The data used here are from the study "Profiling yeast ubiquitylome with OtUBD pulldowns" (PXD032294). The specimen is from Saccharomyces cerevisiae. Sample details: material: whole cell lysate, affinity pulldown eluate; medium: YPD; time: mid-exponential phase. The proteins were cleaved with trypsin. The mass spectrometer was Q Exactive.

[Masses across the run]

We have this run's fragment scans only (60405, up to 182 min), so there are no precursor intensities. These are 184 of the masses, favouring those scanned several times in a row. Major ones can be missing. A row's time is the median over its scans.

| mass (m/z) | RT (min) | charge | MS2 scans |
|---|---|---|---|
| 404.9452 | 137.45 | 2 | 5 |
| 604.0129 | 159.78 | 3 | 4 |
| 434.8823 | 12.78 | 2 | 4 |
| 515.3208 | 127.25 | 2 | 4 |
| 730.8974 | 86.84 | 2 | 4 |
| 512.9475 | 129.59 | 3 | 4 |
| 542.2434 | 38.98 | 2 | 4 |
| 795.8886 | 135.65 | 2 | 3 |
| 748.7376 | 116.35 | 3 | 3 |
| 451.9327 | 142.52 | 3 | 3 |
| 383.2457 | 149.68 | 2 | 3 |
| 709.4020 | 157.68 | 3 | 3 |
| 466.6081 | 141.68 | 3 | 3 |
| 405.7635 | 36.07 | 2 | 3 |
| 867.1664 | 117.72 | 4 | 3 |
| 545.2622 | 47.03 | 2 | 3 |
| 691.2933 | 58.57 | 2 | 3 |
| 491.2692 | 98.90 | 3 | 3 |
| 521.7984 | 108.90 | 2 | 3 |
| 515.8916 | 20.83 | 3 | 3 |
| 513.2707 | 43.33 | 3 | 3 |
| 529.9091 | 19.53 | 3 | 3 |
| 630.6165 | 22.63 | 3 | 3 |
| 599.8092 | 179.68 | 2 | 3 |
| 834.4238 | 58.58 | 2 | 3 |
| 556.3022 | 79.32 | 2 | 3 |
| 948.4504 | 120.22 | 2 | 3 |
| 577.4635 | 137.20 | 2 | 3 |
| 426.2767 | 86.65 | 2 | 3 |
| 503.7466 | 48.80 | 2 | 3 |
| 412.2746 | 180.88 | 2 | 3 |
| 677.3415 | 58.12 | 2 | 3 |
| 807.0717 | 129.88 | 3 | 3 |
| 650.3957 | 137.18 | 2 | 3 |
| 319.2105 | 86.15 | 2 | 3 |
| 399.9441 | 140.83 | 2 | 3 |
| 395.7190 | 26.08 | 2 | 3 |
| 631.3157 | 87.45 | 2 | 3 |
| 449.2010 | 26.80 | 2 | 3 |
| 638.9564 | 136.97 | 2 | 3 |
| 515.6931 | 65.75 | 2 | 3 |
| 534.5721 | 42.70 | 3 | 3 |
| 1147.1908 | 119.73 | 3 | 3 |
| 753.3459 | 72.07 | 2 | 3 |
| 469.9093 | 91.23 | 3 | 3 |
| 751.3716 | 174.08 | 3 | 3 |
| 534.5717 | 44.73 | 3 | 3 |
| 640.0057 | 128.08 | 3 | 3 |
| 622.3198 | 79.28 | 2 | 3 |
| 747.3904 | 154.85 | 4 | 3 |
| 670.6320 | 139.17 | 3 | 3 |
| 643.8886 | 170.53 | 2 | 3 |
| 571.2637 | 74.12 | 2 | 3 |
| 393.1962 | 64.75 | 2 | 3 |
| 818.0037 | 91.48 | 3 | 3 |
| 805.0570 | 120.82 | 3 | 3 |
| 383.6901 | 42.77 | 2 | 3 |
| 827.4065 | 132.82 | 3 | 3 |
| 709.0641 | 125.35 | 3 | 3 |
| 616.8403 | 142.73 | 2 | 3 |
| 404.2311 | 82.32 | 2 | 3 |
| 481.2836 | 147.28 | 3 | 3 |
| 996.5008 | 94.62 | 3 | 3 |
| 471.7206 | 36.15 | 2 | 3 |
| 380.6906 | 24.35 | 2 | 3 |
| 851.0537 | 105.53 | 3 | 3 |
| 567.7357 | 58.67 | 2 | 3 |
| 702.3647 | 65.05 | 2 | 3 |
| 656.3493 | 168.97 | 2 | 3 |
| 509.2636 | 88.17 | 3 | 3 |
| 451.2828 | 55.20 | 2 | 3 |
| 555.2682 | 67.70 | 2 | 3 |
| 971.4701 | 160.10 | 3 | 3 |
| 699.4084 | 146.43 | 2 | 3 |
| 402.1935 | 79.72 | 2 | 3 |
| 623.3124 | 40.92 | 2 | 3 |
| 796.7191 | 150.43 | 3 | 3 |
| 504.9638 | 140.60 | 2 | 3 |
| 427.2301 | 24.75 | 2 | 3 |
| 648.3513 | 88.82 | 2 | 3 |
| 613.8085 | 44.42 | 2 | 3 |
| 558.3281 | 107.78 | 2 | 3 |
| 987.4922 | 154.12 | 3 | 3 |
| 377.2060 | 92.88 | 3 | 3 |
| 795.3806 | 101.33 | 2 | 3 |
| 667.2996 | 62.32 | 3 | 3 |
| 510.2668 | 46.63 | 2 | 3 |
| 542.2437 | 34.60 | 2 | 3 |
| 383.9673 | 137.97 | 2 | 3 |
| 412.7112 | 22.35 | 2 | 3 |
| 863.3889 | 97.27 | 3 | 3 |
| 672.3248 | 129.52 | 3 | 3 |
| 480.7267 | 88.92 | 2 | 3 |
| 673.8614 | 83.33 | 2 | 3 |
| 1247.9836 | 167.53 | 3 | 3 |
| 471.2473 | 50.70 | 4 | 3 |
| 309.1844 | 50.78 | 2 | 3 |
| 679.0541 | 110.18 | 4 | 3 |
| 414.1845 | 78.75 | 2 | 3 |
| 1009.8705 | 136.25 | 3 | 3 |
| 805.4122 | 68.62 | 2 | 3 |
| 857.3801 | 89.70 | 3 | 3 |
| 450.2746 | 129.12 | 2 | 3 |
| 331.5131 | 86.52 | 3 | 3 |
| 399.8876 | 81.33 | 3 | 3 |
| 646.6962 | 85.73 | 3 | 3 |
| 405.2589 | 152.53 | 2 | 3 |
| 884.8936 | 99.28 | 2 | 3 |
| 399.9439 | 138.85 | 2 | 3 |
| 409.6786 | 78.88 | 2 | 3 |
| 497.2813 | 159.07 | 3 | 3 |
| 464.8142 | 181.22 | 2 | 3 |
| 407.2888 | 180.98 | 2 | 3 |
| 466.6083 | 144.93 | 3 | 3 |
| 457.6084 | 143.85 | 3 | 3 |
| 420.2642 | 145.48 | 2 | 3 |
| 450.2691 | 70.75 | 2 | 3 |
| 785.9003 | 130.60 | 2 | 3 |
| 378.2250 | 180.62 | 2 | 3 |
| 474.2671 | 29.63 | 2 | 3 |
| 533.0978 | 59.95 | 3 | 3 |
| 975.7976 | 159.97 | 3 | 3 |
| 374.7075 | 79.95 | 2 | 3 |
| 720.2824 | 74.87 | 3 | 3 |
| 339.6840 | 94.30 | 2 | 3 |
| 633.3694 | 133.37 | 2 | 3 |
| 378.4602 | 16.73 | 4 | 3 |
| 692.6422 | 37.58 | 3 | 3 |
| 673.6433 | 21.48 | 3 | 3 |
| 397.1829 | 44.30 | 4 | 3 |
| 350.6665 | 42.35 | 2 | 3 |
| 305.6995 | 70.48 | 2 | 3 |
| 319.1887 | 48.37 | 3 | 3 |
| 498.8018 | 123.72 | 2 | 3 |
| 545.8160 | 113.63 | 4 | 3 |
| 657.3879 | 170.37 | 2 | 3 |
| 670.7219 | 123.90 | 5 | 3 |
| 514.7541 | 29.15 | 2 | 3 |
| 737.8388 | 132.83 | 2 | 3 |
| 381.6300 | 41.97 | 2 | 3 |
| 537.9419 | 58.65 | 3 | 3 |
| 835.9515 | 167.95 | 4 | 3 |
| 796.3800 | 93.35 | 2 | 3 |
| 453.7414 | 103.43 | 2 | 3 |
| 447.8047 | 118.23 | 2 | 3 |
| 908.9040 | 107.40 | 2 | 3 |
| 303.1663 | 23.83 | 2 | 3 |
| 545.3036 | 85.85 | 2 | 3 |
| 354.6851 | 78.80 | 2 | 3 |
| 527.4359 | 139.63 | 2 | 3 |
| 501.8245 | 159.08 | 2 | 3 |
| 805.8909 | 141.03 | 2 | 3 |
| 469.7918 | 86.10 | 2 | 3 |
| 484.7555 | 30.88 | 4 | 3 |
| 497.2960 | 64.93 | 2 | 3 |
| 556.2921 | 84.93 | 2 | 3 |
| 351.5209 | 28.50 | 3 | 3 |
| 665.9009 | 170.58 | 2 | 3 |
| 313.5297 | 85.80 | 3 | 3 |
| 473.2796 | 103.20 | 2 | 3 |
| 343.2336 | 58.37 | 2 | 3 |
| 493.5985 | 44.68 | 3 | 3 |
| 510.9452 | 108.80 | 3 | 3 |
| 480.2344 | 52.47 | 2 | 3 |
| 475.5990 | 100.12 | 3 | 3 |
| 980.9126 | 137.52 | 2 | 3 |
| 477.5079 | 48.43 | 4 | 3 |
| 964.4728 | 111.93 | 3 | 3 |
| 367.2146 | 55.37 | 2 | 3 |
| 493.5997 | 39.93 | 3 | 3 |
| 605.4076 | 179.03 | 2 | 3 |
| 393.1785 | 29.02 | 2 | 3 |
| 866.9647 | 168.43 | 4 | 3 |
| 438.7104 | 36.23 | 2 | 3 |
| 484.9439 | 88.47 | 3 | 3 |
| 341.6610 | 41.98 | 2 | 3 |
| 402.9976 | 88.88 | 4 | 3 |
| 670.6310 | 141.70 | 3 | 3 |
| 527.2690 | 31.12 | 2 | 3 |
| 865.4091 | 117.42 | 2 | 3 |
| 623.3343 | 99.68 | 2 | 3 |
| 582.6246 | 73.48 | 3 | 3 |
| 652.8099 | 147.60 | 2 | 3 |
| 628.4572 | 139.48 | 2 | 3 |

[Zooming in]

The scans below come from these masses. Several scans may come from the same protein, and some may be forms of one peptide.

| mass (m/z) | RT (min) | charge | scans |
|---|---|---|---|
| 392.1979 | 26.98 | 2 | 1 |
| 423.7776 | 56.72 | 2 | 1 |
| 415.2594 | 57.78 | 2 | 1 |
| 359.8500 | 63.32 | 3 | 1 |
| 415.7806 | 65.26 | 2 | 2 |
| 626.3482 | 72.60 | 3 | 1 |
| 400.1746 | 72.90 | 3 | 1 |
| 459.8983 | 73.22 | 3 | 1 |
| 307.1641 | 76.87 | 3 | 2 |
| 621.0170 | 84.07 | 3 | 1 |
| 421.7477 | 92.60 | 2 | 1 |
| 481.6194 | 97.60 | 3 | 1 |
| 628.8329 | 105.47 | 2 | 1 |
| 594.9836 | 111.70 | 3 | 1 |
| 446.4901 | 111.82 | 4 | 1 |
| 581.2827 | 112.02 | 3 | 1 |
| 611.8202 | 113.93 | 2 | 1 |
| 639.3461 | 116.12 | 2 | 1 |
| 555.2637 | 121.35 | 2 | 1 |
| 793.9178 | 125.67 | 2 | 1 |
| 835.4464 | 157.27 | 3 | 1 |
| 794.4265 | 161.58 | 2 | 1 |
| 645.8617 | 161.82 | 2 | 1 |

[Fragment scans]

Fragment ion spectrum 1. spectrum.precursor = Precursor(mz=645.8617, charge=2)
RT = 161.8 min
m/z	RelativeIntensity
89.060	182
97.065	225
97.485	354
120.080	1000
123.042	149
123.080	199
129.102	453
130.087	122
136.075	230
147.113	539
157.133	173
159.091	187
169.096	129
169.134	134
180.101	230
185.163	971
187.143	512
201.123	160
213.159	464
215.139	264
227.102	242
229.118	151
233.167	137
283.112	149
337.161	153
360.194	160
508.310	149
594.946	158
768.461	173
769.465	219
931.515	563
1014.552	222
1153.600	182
First choice: VLM[+15.9949]YFLTLFK
Certainty: confident
What each peak is: 147.113 = y1 | 508.310 = y4 | 768.461 = y6 | 931.515 = y7 | 213.159 = b2 | 360.194 = b3 | 129.102 = y1-H2O | 130.087 = y1-NH3 | 185.163 = a2 | 187.143 = int LT-CO | 215.139 = int LT | 120.080 = immonium F | 136.075 = immonium Y

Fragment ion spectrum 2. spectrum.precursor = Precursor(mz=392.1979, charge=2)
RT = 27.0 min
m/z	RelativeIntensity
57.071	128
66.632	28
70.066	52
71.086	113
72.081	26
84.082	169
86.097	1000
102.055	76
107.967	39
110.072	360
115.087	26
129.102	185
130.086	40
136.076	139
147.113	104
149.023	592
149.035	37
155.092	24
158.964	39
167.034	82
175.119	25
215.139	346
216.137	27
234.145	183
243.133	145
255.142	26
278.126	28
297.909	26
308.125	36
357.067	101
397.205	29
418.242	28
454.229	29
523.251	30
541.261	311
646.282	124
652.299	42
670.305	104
First choice: LESGYSK
Certainty: confident
What each peak is: 147.113 = y1 | 234.145 = y2 | 397.205 = y3 | 454.229 = y4 | 541.261 = y5 | 670.305 = y6 | 243.133 = b2 | 129.102 = y1-H2O | 130.086 = y1-NH3 | 216.137 = y2-H2O | 523.251 = y5-H2O | 652.299 = y6-H2O | 215.139 = a2 | 308.125 = int SGY | 84.082 = immonium K-NH3 | 86.097 = immonium L/I | 102.055 = immonium E | 136.076 = immonium Y

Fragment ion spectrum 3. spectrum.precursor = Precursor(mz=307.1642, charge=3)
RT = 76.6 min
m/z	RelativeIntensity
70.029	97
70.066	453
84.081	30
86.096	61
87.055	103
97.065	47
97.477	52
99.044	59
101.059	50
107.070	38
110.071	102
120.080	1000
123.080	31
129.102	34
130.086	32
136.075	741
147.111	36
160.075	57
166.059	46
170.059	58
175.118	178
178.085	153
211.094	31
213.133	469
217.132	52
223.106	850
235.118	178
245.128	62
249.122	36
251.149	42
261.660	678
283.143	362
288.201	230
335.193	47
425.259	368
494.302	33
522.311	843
First choice: SYFPHLR
Certainty: confident
What each peak is: 175.118 = y1 | 288.201 = y2 | 425.259 = y3 | 213.133 = y3++ | 522.311 = y4 | 261.660 = y4++ | 335.193 = y5++ | 223.106 = a2 | 217.132 = int FP-CO | 235.118 = int PH | 245.128 = int FP | 251.149 = int HL | 70.066 = immonium P | 86.096 = immonium L/I | 110.071 = immonium H | 120.080 = immonium F | 136.075 = immonium Y

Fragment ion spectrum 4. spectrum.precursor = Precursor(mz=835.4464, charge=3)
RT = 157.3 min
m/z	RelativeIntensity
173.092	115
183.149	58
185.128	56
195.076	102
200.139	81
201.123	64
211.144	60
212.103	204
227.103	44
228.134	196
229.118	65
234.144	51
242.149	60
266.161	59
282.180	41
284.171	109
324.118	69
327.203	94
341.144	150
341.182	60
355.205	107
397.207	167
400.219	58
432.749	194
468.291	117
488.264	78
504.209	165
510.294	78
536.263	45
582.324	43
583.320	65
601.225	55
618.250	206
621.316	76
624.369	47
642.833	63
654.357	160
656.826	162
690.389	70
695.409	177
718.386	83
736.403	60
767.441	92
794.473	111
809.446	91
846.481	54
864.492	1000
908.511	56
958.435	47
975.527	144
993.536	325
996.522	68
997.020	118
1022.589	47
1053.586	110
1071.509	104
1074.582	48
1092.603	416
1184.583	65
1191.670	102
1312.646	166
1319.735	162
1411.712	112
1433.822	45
First choice: TALNIANDQDVDLKELLQLYSK
Certainty: probable
What each peak is: 234.144 = y2 | 397.207 = y3 | 510.294 = y4 | 996.522 = y17++ | 173.092 = b2 | 400.219 = b4 | 621.316 = y5-NH3 | 997.020 = y17++ isotope

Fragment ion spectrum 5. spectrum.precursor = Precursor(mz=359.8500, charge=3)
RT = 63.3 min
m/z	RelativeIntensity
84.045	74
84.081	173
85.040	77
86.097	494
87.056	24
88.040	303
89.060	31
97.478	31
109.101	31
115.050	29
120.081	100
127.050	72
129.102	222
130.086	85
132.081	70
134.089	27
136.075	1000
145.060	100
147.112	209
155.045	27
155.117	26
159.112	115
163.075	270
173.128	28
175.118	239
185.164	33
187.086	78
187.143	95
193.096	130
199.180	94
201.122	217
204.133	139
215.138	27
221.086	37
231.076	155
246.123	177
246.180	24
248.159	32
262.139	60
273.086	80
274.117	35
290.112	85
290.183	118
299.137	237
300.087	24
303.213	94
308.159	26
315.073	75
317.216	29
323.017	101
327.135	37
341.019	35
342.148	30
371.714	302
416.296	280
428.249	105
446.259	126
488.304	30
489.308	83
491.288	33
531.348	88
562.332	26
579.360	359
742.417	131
First choice: DGYYYLKR
Certainty: confident
What each peak is: 175.118 = y1 | 303.213 = y2 | 416.296 = y3 | 579.360 = y4 | 290.183 = y4++ | 742.417 = y5 | 371.714 = y5++ | 562.332 = y4-NH3 | 155.045 = b2-H2O | 88.040 = a1 | 145.060 = a2 | 299.137 = int YY-CO | 327.135 = int YY | 84.081 = immonium K-NH3 | 86.097 = immonium L/I | 136.075 = immonium Y

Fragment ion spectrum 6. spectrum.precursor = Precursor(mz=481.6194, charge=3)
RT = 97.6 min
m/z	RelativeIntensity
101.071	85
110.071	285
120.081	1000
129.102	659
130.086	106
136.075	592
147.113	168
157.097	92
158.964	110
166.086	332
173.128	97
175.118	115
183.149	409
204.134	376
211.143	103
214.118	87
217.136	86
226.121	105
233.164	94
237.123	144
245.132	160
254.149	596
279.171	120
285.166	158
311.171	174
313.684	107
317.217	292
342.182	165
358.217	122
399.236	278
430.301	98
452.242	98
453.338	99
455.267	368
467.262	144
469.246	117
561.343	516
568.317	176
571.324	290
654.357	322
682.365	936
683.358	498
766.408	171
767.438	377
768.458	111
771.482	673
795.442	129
First choice: KIQNSTPIMLIGK
Certainty: confident
What each peak is: 147.113 = y1 | 204.134 = y2 | 317.217 = y3 | 430.301 = y4 | 561.343 = y5 | 771.482 = y7 | 571.324 = b5 | 129.102 = y1-H2O | 130.086 = y1-NH3 | 467.262 = b4-NH3 | 654.357 = b6-H2O | 342.182 = int PIM | 358.217 = int IML | 455.267 = int PIML | 101.071 = immonium Q

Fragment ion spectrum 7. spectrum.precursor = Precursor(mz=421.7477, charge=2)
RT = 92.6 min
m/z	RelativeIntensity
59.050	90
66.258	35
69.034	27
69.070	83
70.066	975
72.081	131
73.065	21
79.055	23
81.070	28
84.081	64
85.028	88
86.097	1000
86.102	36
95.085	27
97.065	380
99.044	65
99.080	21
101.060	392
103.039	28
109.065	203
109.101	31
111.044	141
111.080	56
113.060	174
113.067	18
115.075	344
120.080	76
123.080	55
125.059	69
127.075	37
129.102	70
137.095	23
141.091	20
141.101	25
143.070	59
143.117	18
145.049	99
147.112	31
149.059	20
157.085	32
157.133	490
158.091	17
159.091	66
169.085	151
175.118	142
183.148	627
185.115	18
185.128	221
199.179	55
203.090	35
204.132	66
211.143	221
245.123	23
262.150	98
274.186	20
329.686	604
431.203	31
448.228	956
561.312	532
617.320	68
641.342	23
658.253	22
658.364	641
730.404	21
First choice: LAPLWSR
Certainty: confident
What each peak is: 175.118 = y1 | 262.150 = y2 | 448.228 = y3 | 561.312 = y4 | 658.364 = y5 | 329.686 = y5++ | 185.128 = b2 | 158.091 = y1-NH3 | 245.123 = y2-NH3 | 431.203 = y3-NH3 | 641.342 = y5-NH3 | 157.133 = a2 | 183.148 = int PL-CO | 211.143 = int PL | 70.066 = immonium P | 86.097 = immonium L/I | 159.091 = immonium W

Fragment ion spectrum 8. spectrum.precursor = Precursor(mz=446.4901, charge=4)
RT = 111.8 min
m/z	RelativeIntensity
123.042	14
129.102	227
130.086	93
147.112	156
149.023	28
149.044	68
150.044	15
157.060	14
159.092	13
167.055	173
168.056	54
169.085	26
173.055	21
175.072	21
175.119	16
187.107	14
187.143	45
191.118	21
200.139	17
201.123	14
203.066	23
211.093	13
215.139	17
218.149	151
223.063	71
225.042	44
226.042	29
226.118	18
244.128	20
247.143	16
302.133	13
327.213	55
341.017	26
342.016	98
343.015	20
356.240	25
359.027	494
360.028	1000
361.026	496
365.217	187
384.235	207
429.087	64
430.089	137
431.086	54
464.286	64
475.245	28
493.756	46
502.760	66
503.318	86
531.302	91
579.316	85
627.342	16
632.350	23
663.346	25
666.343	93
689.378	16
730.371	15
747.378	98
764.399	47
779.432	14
First choice: RLGGFTDKEISDVFAK
Certainty: confident
What each peak is: 147.112 = y1 | 218.149 = y2 | 365.217 = y3 | 464.286 = y4 | 579.316 = y5 | 666.343 = y6 | 779.432 = y7 | 327.213 = b3 | 384.235 = b4 | 531.302 = b5 | 632.350 = b6 | 747.378 = b7 | 502.760 = b9++ | 129.102 = y1-H2O | 130.086 = y1-NH3 | 200.139 = y2-H2O | 201.123 = y2-NH3 | 493.756 = b9-H2O++ | 356.240 = a4 | 302.133 = int SDV

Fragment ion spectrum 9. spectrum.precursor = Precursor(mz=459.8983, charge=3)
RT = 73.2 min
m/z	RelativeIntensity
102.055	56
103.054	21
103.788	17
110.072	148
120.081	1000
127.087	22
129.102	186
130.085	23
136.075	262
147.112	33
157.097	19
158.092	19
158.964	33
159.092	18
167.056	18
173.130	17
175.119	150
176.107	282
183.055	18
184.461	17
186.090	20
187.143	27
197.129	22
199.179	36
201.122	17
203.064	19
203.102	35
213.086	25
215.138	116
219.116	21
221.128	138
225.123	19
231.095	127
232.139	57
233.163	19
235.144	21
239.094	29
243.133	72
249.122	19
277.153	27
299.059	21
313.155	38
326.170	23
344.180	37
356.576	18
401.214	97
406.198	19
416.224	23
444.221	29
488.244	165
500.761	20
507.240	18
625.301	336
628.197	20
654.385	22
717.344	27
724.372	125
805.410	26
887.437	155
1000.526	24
First choice: FTEIYVHSPER
Certainty: confident
What each peak is: 175.119 = y1 | 401.214 = y3 | 488.244 = y4 | 625.301 = y5 | 313.155 = y5++ | 724.372 = y6 | 887.437 = y7 | 444.221 = y7++ | 1000.526 = y8 | 500.761 = y8++ | 249.122 = b2 | 158.092 = y1-NH3 | 221.128 = a2 | 203.102 = int TE-CO | 213.086 = int TE-H2O | 215.138 = int EI-CO | 225.123 = int EI-H2O | 231.095 = int TE | 243.133 = int EI | 277.153 = int IY | 326.170 = int TEI-H2O | 344.180 = int TEI | 406.198 = int EIY | 507.240 = int TEIY | 102.055 = immonium E | 110.072 = immonium H | 120.081 = immonium F | 136.075 = immonium Y

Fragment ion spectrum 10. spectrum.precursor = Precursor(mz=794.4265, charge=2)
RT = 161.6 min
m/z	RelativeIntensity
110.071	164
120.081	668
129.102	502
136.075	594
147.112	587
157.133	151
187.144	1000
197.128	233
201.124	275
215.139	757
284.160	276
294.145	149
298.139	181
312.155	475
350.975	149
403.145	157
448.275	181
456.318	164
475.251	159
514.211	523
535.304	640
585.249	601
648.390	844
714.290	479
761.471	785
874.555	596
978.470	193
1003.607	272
First choice: [-17.0265]-QSISDAELLLSSTIK
Certainty: confident
What each peak is: 147.112 = y1 | 448.275 = y4 | 535.304 = y5 | 648.390 = y6 | 761.471 = y7 | 874.555 = y8 | 1003.607 = y9 | 312.155 = b3 | 514.211 = b5 | 585.249 = b6 | 714.290 = b7 | 129.102 = y1-H2O | 294.145 = b3-H2O | 284.160 = a3 | 187.144 = int TI-CO | 197.128 = int TI-H2O | 201.124 = int SI | 215.139 = int TI | 403.145 = int SDAE

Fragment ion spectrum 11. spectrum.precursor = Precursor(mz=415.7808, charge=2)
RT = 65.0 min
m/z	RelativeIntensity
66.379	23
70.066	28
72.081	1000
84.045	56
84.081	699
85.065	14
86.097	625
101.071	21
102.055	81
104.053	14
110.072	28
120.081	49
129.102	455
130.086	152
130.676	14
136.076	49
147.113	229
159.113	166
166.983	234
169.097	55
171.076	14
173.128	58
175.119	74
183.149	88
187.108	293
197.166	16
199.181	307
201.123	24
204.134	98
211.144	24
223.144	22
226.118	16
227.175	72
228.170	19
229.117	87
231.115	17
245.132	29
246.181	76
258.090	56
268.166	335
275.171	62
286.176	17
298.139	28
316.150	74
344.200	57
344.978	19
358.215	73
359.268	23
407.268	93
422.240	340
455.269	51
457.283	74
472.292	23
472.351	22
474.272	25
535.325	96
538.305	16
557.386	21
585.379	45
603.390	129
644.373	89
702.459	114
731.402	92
First choice: KVMLLVK
Certainty: confident
What each peak is: 147.113 = y1 | 246.181 = y2 | 359.268 = y3 | 472.351 = y4 | 603.390 = y5 | 702.459 = y6 | 228.170 = b2 | 472.292 = b4 | 585.379 = b5 | 129.102 = y1-H2O | 130.086 = y1-NH3 | 211.144 = b2-NH3 | 455.269 = b4-NH3 | 557.386 = a5 | 407.268 = precursor-NH3++ | 344.200 = int VML | 358.215 = int MLL | 457.283 = int VMLL | 72.081 = immonium V | 84.081 = immonium K-NH3 | 86.097 = immonium L/I | 104.053 = immonium M

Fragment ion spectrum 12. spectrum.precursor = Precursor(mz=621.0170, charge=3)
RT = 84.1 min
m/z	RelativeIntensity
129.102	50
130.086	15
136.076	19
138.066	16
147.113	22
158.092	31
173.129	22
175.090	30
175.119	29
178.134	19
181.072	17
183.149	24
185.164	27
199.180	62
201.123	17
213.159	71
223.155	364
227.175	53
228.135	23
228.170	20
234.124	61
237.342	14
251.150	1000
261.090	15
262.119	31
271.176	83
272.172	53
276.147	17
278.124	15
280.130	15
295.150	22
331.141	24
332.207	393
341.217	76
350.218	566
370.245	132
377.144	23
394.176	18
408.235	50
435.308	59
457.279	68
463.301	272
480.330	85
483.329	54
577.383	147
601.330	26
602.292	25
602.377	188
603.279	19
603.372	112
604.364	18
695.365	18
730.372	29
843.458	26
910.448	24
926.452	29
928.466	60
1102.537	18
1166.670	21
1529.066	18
First choice: AMQVHKPILLEGSPGVGK
Certainty: probable
What each peak is: 147.113 = y1 | 457.279 = y5 | 601.330 = y7 | 730.372 = y8 | 843.458 = y9 | 1166.670 = y12 | 331.141 = b3 | 695.365 = b6 | 129.102 = y1-H2O | 130.086 = y1-NH3 | 175.090 = a2

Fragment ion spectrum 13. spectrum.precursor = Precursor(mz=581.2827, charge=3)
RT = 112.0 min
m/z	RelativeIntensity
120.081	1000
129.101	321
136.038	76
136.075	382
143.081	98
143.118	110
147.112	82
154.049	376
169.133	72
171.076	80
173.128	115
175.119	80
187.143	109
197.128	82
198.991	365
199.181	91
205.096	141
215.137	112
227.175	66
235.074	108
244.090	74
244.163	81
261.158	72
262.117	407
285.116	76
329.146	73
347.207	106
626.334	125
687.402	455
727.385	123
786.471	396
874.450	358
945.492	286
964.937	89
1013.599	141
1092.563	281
First choice: SM[+15.9949]NSTLFAFTNHSLR
Certainty: confident
What each peak is: 175.119 = y1 | 626.334 = y5 | 727.385 = y6 | 874.450 = y7 | 945.492 = y8 | 1092.563 = y9 | 235.074 = b2 | 171.076 = b2-CH4SO | 120.081 = immonium F

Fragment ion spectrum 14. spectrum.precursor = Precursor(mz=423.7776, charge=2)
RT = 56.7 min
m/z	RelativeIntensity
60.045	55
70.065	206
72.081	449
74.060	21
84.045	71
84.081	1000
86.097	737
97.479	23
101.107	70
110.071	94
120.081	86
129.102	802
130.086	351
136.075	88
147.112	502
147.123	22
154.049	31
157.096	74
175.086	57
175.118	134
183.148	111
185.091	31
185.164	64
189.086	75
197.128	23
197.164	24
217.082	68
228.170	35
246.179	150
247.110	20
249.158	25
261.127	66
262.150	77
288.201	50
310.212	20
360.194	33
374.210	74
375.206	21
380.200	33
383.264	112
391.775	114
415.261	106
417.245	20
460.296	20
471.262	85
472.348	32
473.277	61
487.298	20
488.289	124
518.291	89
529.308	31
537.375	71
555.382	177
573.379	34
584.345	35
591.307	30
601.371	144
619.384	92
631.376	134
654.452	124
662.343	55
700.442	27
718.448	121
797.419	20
Relative to scan 11, the neutral mass is about 15.99 Da heavier. Recurring here: scan 11's b2, y1, y2 and y4. Moved by the same mass: scan 11's b4 to 488.289, b5 to 601.371, y5 to 619.384, y6 to 718.448.
First choice: KVM[+15.9949]LLVK
Certainty: confident
What each peak is: 147.112 = y1 | 246.179 = y2 | 472.348 = y4 | 619.384 = y5 | 718.448 = y6 | 228.170 = b2 | 375.206 = b3 | 488.289 = b4 | 601.371 = b5 | 700.442 = b6 | 129.102 = y1-H2O | 130.086 = y1-NH3 | 555.382 = y5-CH4SO | 654.452 = y6-CH4SO | 471.262 = b4-NH3 | 537.375 = b5-CH4SO | 584.345 = b5-NH3 | 101.107 = a1 | 460.296 = a4 | 573.379 = a5 | 391.775 = precursor-CH4SO++ | 415.261 = precursor-NH3++ | 360.194 = int VM[+15.9949]L | 374.210 = int M[+15.9949]LL | 473.277 = int VM[+15.9949]LL | 72.081 = immonium V | 84.081 = immonium K-NH3 | 86.097 = immonium L/I

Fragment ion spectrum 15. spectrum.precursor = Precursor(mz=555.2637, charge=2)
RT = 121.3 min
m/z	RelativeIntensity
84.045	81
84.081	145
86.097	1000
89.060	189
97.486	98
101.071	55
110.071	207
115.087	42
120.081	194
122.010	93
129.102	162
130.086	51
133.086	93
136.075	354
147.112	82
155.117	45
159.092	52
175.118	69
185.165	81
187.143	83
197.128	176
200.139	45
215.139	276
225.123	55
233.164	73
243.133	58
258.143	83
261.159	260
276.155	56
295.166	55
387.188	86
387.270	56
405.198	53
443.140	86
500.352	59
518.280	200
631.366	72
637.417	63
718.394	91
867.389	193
First choice: ELC[+45.9877]SLIEEK
Certainty: confident
What each peak is: 147.112 = y1 | 276.155 = y2 | 405.198 = y3 | 518.280 = y4 | 631.366 = y5 | 718.394 = y6 | 867.389 = y7 | 243.133 = b2 | 129.102 = y1-H2O | 130.086 = y1-NH3 | 258.143 = y2-H2O | 387.188 = y3-H2O | 225.123 = b2-H2O | 215.139 = a2 | 84.045 = immonium E-H2O | 84.081 = immonium K-NH3 | 86.097 = immonium L/I

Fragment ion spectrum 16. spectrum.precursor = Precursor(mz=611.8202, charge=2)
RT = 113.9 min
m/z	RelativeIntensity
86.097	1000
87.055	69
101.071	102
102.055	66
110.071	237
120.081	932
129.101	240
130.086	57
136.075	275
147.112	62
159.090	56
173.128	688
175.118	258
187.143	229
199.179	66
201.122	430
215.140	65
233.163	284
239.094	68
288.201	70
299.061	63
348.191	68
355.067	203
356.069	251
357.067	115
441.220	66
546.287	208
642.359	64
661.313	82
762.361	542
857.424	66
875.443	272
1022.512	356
First choice: SLFLTDEEIR
Certainty: confident
What each peak is: 175.118 = y1 | 288.201 = y2 | 546.287 = y4 | 661.313 = y5 | 762.361 = y6 | 875.443 = y7 | 1022.512 = y8 | 201.122 = b2 | 348.191 = b3 | 173.128 = a2 | 187.143 = int LT-CO | 215.140 = int LT | 86.097 = immonium L/I | 102.055 = immonium E | 120.081 = immonium F

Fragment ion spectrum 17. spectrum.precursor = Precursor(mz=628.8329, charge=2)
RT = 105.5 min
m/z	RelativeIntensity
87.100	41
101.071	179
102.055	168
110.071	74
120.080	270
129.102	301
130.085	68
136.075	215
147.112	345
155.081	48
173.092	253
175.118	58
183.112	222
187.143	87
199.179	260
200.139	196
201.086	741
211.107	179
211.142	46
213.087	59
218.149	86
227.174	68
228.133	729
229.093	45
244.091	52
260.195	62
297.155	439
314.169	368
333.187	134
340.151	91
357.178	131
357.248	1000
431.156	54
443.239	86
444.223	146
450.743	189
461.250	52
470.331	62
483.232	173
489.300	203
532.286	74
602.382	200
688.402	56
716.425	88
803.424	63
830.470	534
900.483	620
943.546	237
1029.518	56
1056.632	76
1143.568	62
First choice: LNEPDMSIPLK
Certainty: confident
What each peak is: 147.112 = y1 | 260.195 = y2 | 357.248 = y3 | 470.331 = y4 | 688.402 = y6 | 803.424 = y7 | 900.483 = y8 | 450.743 = y8++ | 1029.518 = y9 | 1143.568 = y10 | 228.133 = b2 | 357.178 = b3 | 129.102 = y1-H2O | 130.085 = y1-NH3 | 211.107 = b2-NH3 | 340.151 = b3-NH3 | 200.139 = a2 | 431.156 = int PDMS | 102.055 = immonium E

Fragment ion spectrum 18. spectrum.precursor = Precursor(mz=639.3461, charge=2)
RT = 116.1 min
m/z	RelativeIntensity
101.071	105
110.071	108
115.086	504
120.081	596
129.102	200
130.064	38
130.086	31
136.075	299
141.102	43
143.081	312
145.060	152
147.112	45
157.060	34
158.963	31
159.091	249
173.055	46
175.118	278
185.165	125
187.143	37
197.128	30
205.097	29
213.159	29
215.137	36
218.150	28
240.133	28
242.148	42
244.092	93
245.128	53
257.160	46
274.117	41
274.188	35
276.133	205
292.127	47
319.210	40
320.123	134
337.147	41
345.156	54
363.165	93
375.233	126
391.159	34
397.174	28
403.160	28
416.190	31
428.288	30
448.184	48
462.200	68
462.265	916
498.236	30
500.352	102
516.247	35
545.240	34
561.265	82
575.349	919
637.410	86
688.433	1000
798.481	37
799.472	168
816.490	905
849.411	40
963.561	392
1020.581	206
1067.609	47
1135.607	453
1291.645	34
First choice: AAN[+0.9840]GFQLISTVR
Certainty: confident
What each peak is: 175.118 = y1 | 274.188 = y2 | 375.233 = y3 | 462.265 = y4 | 575.349 = y5 | 688.433 = y6 | 816.490 = y7 | 963.561 = y8 | 1020.581 = y9 | 1135.607 = y10 | 143.081 = b2 | 462.200 = b5 | 257.160 = y2-NH3 | 798.481 = y7-H2O | 799.472 = y7-NH3 | 115.086 = a2 | 145.060 = int N[+0.9840]G-CO | 173.055 = int N[+0.9840]G | 205.097 = int GF | 242.148 = int QL | 244.092 = int AN[+0.9840]G | 276.133 = int FQ | 320.123 = int N[+0.9840]GF | 391.159 = int AN[+0.9840]GF | 448.184 = int N[+0.9840]GFQ | 101.071 = immonium Q | 120.081 = immonium F

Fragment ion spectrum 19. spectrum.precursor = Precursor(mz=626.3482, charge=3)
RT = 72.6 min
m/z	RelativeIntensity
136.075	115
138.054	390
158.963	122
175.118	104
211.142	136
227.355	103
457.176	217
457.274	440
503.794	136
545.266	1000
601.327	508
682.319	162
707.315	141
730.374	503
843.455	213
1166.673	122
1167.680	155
Relative to scan 12, the neutral mass is about 15.99 Da heavier. Shared peaks include that scan's y5, y7, y8, y9 and y12.
First choice: AM[+15.9949]QVHKPILLEGSPGVGK
Certainty: probable
What each peak is: 457.274 = y5 | 601.327 = y7 | 730.374 = y8 | 843.455 = y9 | 1166.673 = y12 | 1167.680 = y12 isotope

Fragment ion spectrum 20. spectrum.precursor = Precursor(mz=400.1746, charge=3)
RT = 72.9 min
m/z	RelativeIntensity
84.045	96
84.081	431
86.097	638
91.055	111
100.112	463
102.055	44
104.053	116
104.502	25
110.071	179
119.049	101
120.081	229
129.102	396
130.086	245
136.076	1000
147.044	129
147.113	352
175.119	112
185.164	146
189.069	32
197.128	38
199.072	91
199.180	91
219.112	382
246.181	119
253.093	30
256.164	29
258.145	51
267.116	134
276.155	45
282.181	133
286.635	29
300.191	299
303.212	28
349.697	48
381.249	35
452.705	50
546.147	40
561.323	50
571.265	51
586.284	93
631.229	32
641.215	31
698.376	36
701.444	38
First choice: YMGC[+45.9877]HDSIVK
Certainty: probable
What each peak is: 147.113 = y1 | 246.181 = y2 | 561.323 = y5 | 698.376 = y6 | 349.697 = y6++ | 452.705 = y8++ | 129.102 = y1-H2O | 130.086 = y1-NH3 | 267.116 = a2 | 189.069 = int MG | 253.093 = int HD | 282.181 = int SIV-H2O | 300.191 = int SIV | 84.081 = immonium K-NH3 | 86.097 = immonium L/I | 104.053 = immonium M | 110.071 = immonium H | 136.076 = immonium Y

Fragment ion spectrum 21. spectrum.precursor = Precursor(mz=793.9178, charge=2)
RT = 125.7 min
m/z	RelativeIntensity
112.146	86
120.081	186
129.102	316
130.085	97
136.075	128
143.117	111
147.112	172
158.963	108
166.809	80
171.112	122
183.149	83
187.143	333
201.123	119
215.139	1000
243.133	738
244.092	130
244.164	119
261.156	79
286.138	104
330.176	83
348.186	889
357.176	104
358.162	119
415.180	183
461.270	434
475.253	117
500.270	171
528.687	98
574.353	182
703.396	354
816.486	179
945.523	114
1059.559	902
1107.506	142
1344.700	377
First choice: LEDGINELELISNK
Certainty: confident
What each peak is: 147.112 = y1 | 261.156 = y2 | 348.186 = y3 | 461.270 = y4 | 574.353 = y5 | 703.396 = y6 | 816.486 = y7 | 945.523 = y8 | 1059.559 = y9 | 1344.700 = y12 | 243.133 = b2 | 358.162 = b3 | 415.180 = b4 | 129.102 = y1-H2O | 130.085 = y1-NH3 | 330.176 = y3-H2O | 215.139 = a2 | 143.117 = int GI-CO | 171.112 = int GI | 201.123 = int IS | 244.092 = int NE | 286.138 = int DGI | 357.176 = int INE

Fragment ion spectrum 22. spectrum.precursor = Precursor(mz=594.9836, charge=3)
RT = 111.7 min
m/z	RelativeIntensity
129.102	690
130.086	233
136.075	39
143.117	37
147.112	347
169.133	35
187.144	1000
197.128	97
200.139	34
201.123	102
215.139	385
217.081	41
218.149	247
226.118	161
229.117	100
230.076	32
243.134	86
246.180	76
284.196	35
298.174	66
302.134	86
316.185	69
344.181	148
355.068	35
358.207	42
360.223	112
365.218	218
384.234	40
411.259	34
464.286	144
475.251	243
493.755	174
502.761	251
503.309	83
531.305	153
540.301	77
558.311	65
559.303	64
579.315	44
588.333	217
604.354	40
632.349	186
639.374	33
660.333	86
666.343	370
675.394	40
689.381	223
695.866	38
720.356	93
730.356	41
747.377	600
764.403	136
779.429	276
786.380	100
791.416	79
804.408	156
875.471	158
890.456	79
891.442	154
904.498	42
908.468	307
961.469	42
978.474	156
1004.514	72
Same neutral mass as scan 8, at another charge and at about the same time. Shared peaks include scan 8's b9++, y1, y2, y3, y4, y5, y6 and y7.
First choice: RLGGFTDKEISDVFAK
Certainty: confident
What each peak is: 147.112 = y1 | 218.149 = y2 | 365.218 = y3 | 464.286 = y4 | 579.315 = y5 | 666.343 = y6 | 779.429 = y7 | 908.468 = y8 | 384.234 = b4 | 531.305 = b5 | 632.349 = b6 | 747.377 = b7 | 875.471 = b8 | 1004.514 = b9 | 502.761 = b9++ | 559.303 = b10++ | 660.333 = b12++ | 129.102 = y1-H2O | 130.086 = y1-NH3 | 200.139 = y2-H2O | 201.123 = y2-NH3 | 890.456 = y8-H2O | 891.442 = y8-NH3 | 720.356 = y13-NH3++ | 730.356 = b7-NH3 | 493.755 = b9-H2O++ | 503.309 = a5 | 604.354 = a6 | 215.139 = int EI-CO | 217.081 = int TD | 243.134 = int EI | 302.134 = int SDV

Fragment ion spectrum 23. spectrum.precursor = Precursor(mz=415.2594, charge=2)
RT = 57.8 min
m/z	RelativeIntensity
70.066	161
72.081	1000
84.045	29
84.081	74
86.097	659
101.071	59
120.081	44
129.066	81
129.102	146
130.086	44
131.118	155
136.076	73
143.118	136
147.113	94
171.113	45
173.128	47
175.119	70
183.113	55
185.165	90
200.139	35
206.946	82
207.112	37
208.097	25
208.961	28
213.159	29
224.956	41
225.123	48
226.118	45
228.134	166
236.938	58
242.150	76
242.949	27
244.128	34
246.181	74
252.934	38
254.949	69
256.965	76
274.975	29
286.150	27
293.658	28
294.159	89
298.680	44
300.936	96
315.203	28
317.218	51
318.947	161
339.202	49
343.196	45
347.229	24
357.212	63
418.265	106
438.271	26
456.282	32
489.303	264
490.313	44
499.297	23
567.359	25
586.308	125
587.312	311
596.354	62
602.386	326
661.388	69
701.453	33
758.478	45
First choice: AGVLATAVK
Certainty: confident
What each peak is: 147.113 = y1 | 246.181 = y2 | 317.218 = y3 | 418.265 = y4 | 489.303 = y5 | 602.386 = y6 | 701.453 = y7 | 758.478 = y8 | 129.066 = b2 | 228.134 = b3 | 129.102 = y1-H2O | 130.086 = y1-NH3 | 101.071 = a2 | 200.139 = a3 | 143.118 = int AV-CO | 171.113 = int AV | 185.165 = int VL-CO | 213.159 = int VL | 226.118 = int ATA-H2O | 244.128 = int ATA | 343.196 = int ATAV | 357.212 = int LATA | 72.081 = immonium V | 84.081 = immonium K-NH3 | 86.097 = immonium L/I

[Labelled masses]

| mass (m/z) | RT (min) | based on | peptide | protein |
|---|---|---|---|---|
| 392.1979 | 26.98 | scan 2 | LESGYSK | MDN1 |
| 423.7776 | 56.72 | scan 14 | KVM[+15.9949]LLVK | GND1 |
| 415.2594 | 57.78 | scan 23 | AGVLATAVK | MDN1 |
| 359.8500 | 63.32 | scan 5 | DGYYYLKR | VHT1 |
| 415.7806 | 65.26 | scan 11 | KVMLLVK | GND1 |
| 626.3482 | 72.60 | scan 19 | AM[+15.9949]QVHKPILLEGSPGVGK | MDN1 |
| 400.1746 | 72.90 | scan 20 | YMGC[+45.9877]HDSIVK | MDN1 |
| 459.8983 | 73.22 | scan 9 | FTEIYVHSPER | MDN1 |
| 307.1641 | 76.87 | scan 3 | SYFPHLR | VHT1 |
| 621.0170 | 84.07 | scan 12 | AMQVHKPILLEGSPGVGK | MDN1 |
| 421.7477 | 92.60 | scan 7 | LAPLWSR | VHT1 |
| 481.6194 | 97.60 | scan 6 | KIQNSTPIMLIGK | MDN1 |
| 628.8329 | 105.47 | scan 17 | LNEPDMSIPLK | MDN1 |
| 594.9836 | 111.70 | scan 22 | RLGGFTDKEISDVFAK | GND1 |
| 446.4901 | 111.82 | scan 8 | RLGGFTDKEISDVFAK | GND1 |
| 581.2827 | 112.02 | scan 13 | SM[+15.9949]NSTLFAFTNHSLR | MDN1 |
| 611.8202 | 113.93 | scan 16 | SLFLTDEEIR | VHT1 |
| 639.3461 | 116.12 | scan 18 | AAN[+0.9840]GFQLISTVR | MDN1 |
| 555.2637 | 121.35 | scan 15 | ELC[+45.9877]SLIEEK | MDN1 |
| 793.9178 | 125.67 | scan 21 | LEDGINELELISNK | MDN1 |
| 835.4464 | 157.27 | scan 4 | TALNIANDQDVDLKELLQLYSK | MDN1 |
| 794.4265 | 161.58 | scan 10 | [-17.0265]-QSISDAELLLSSTIK | MDN1 |
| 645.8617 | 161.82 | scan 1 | VLM[+15.9949]YFLTLFK | MDN1 |

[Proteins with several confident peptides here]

- Scans 1, 2, 4, 6, 9, 10, 12, 13, 15, 17, 18, 19, 20, 21 and 23: 14 peptides of Midasin (MDN1, Q12019). These scans cover residues 304-316, 331-340, 369-377, 418-429, 620-634, 896-906, 1426-1447, 1736-1753, 2319-2329, 2688-2701, 2802-2816, 2856-2864, 3033-3039 and 3115-3124 of its 4910 residues.
- Scans 3, 5, 7 and 16: 4 peptides of Vitamin H transporter (VHT1, P53241). These scans cover residues 10-16, 321-330, 350-356 and 584-591 of its 593 residues.
- Scans 8, 11, 14 and 22: 2 peptides of 6-phosphogluconate dehydrogenase, decarboxylating 1 (GND1, P38720). These scans cover residues 69-75 and 205-220 of its 489 residues.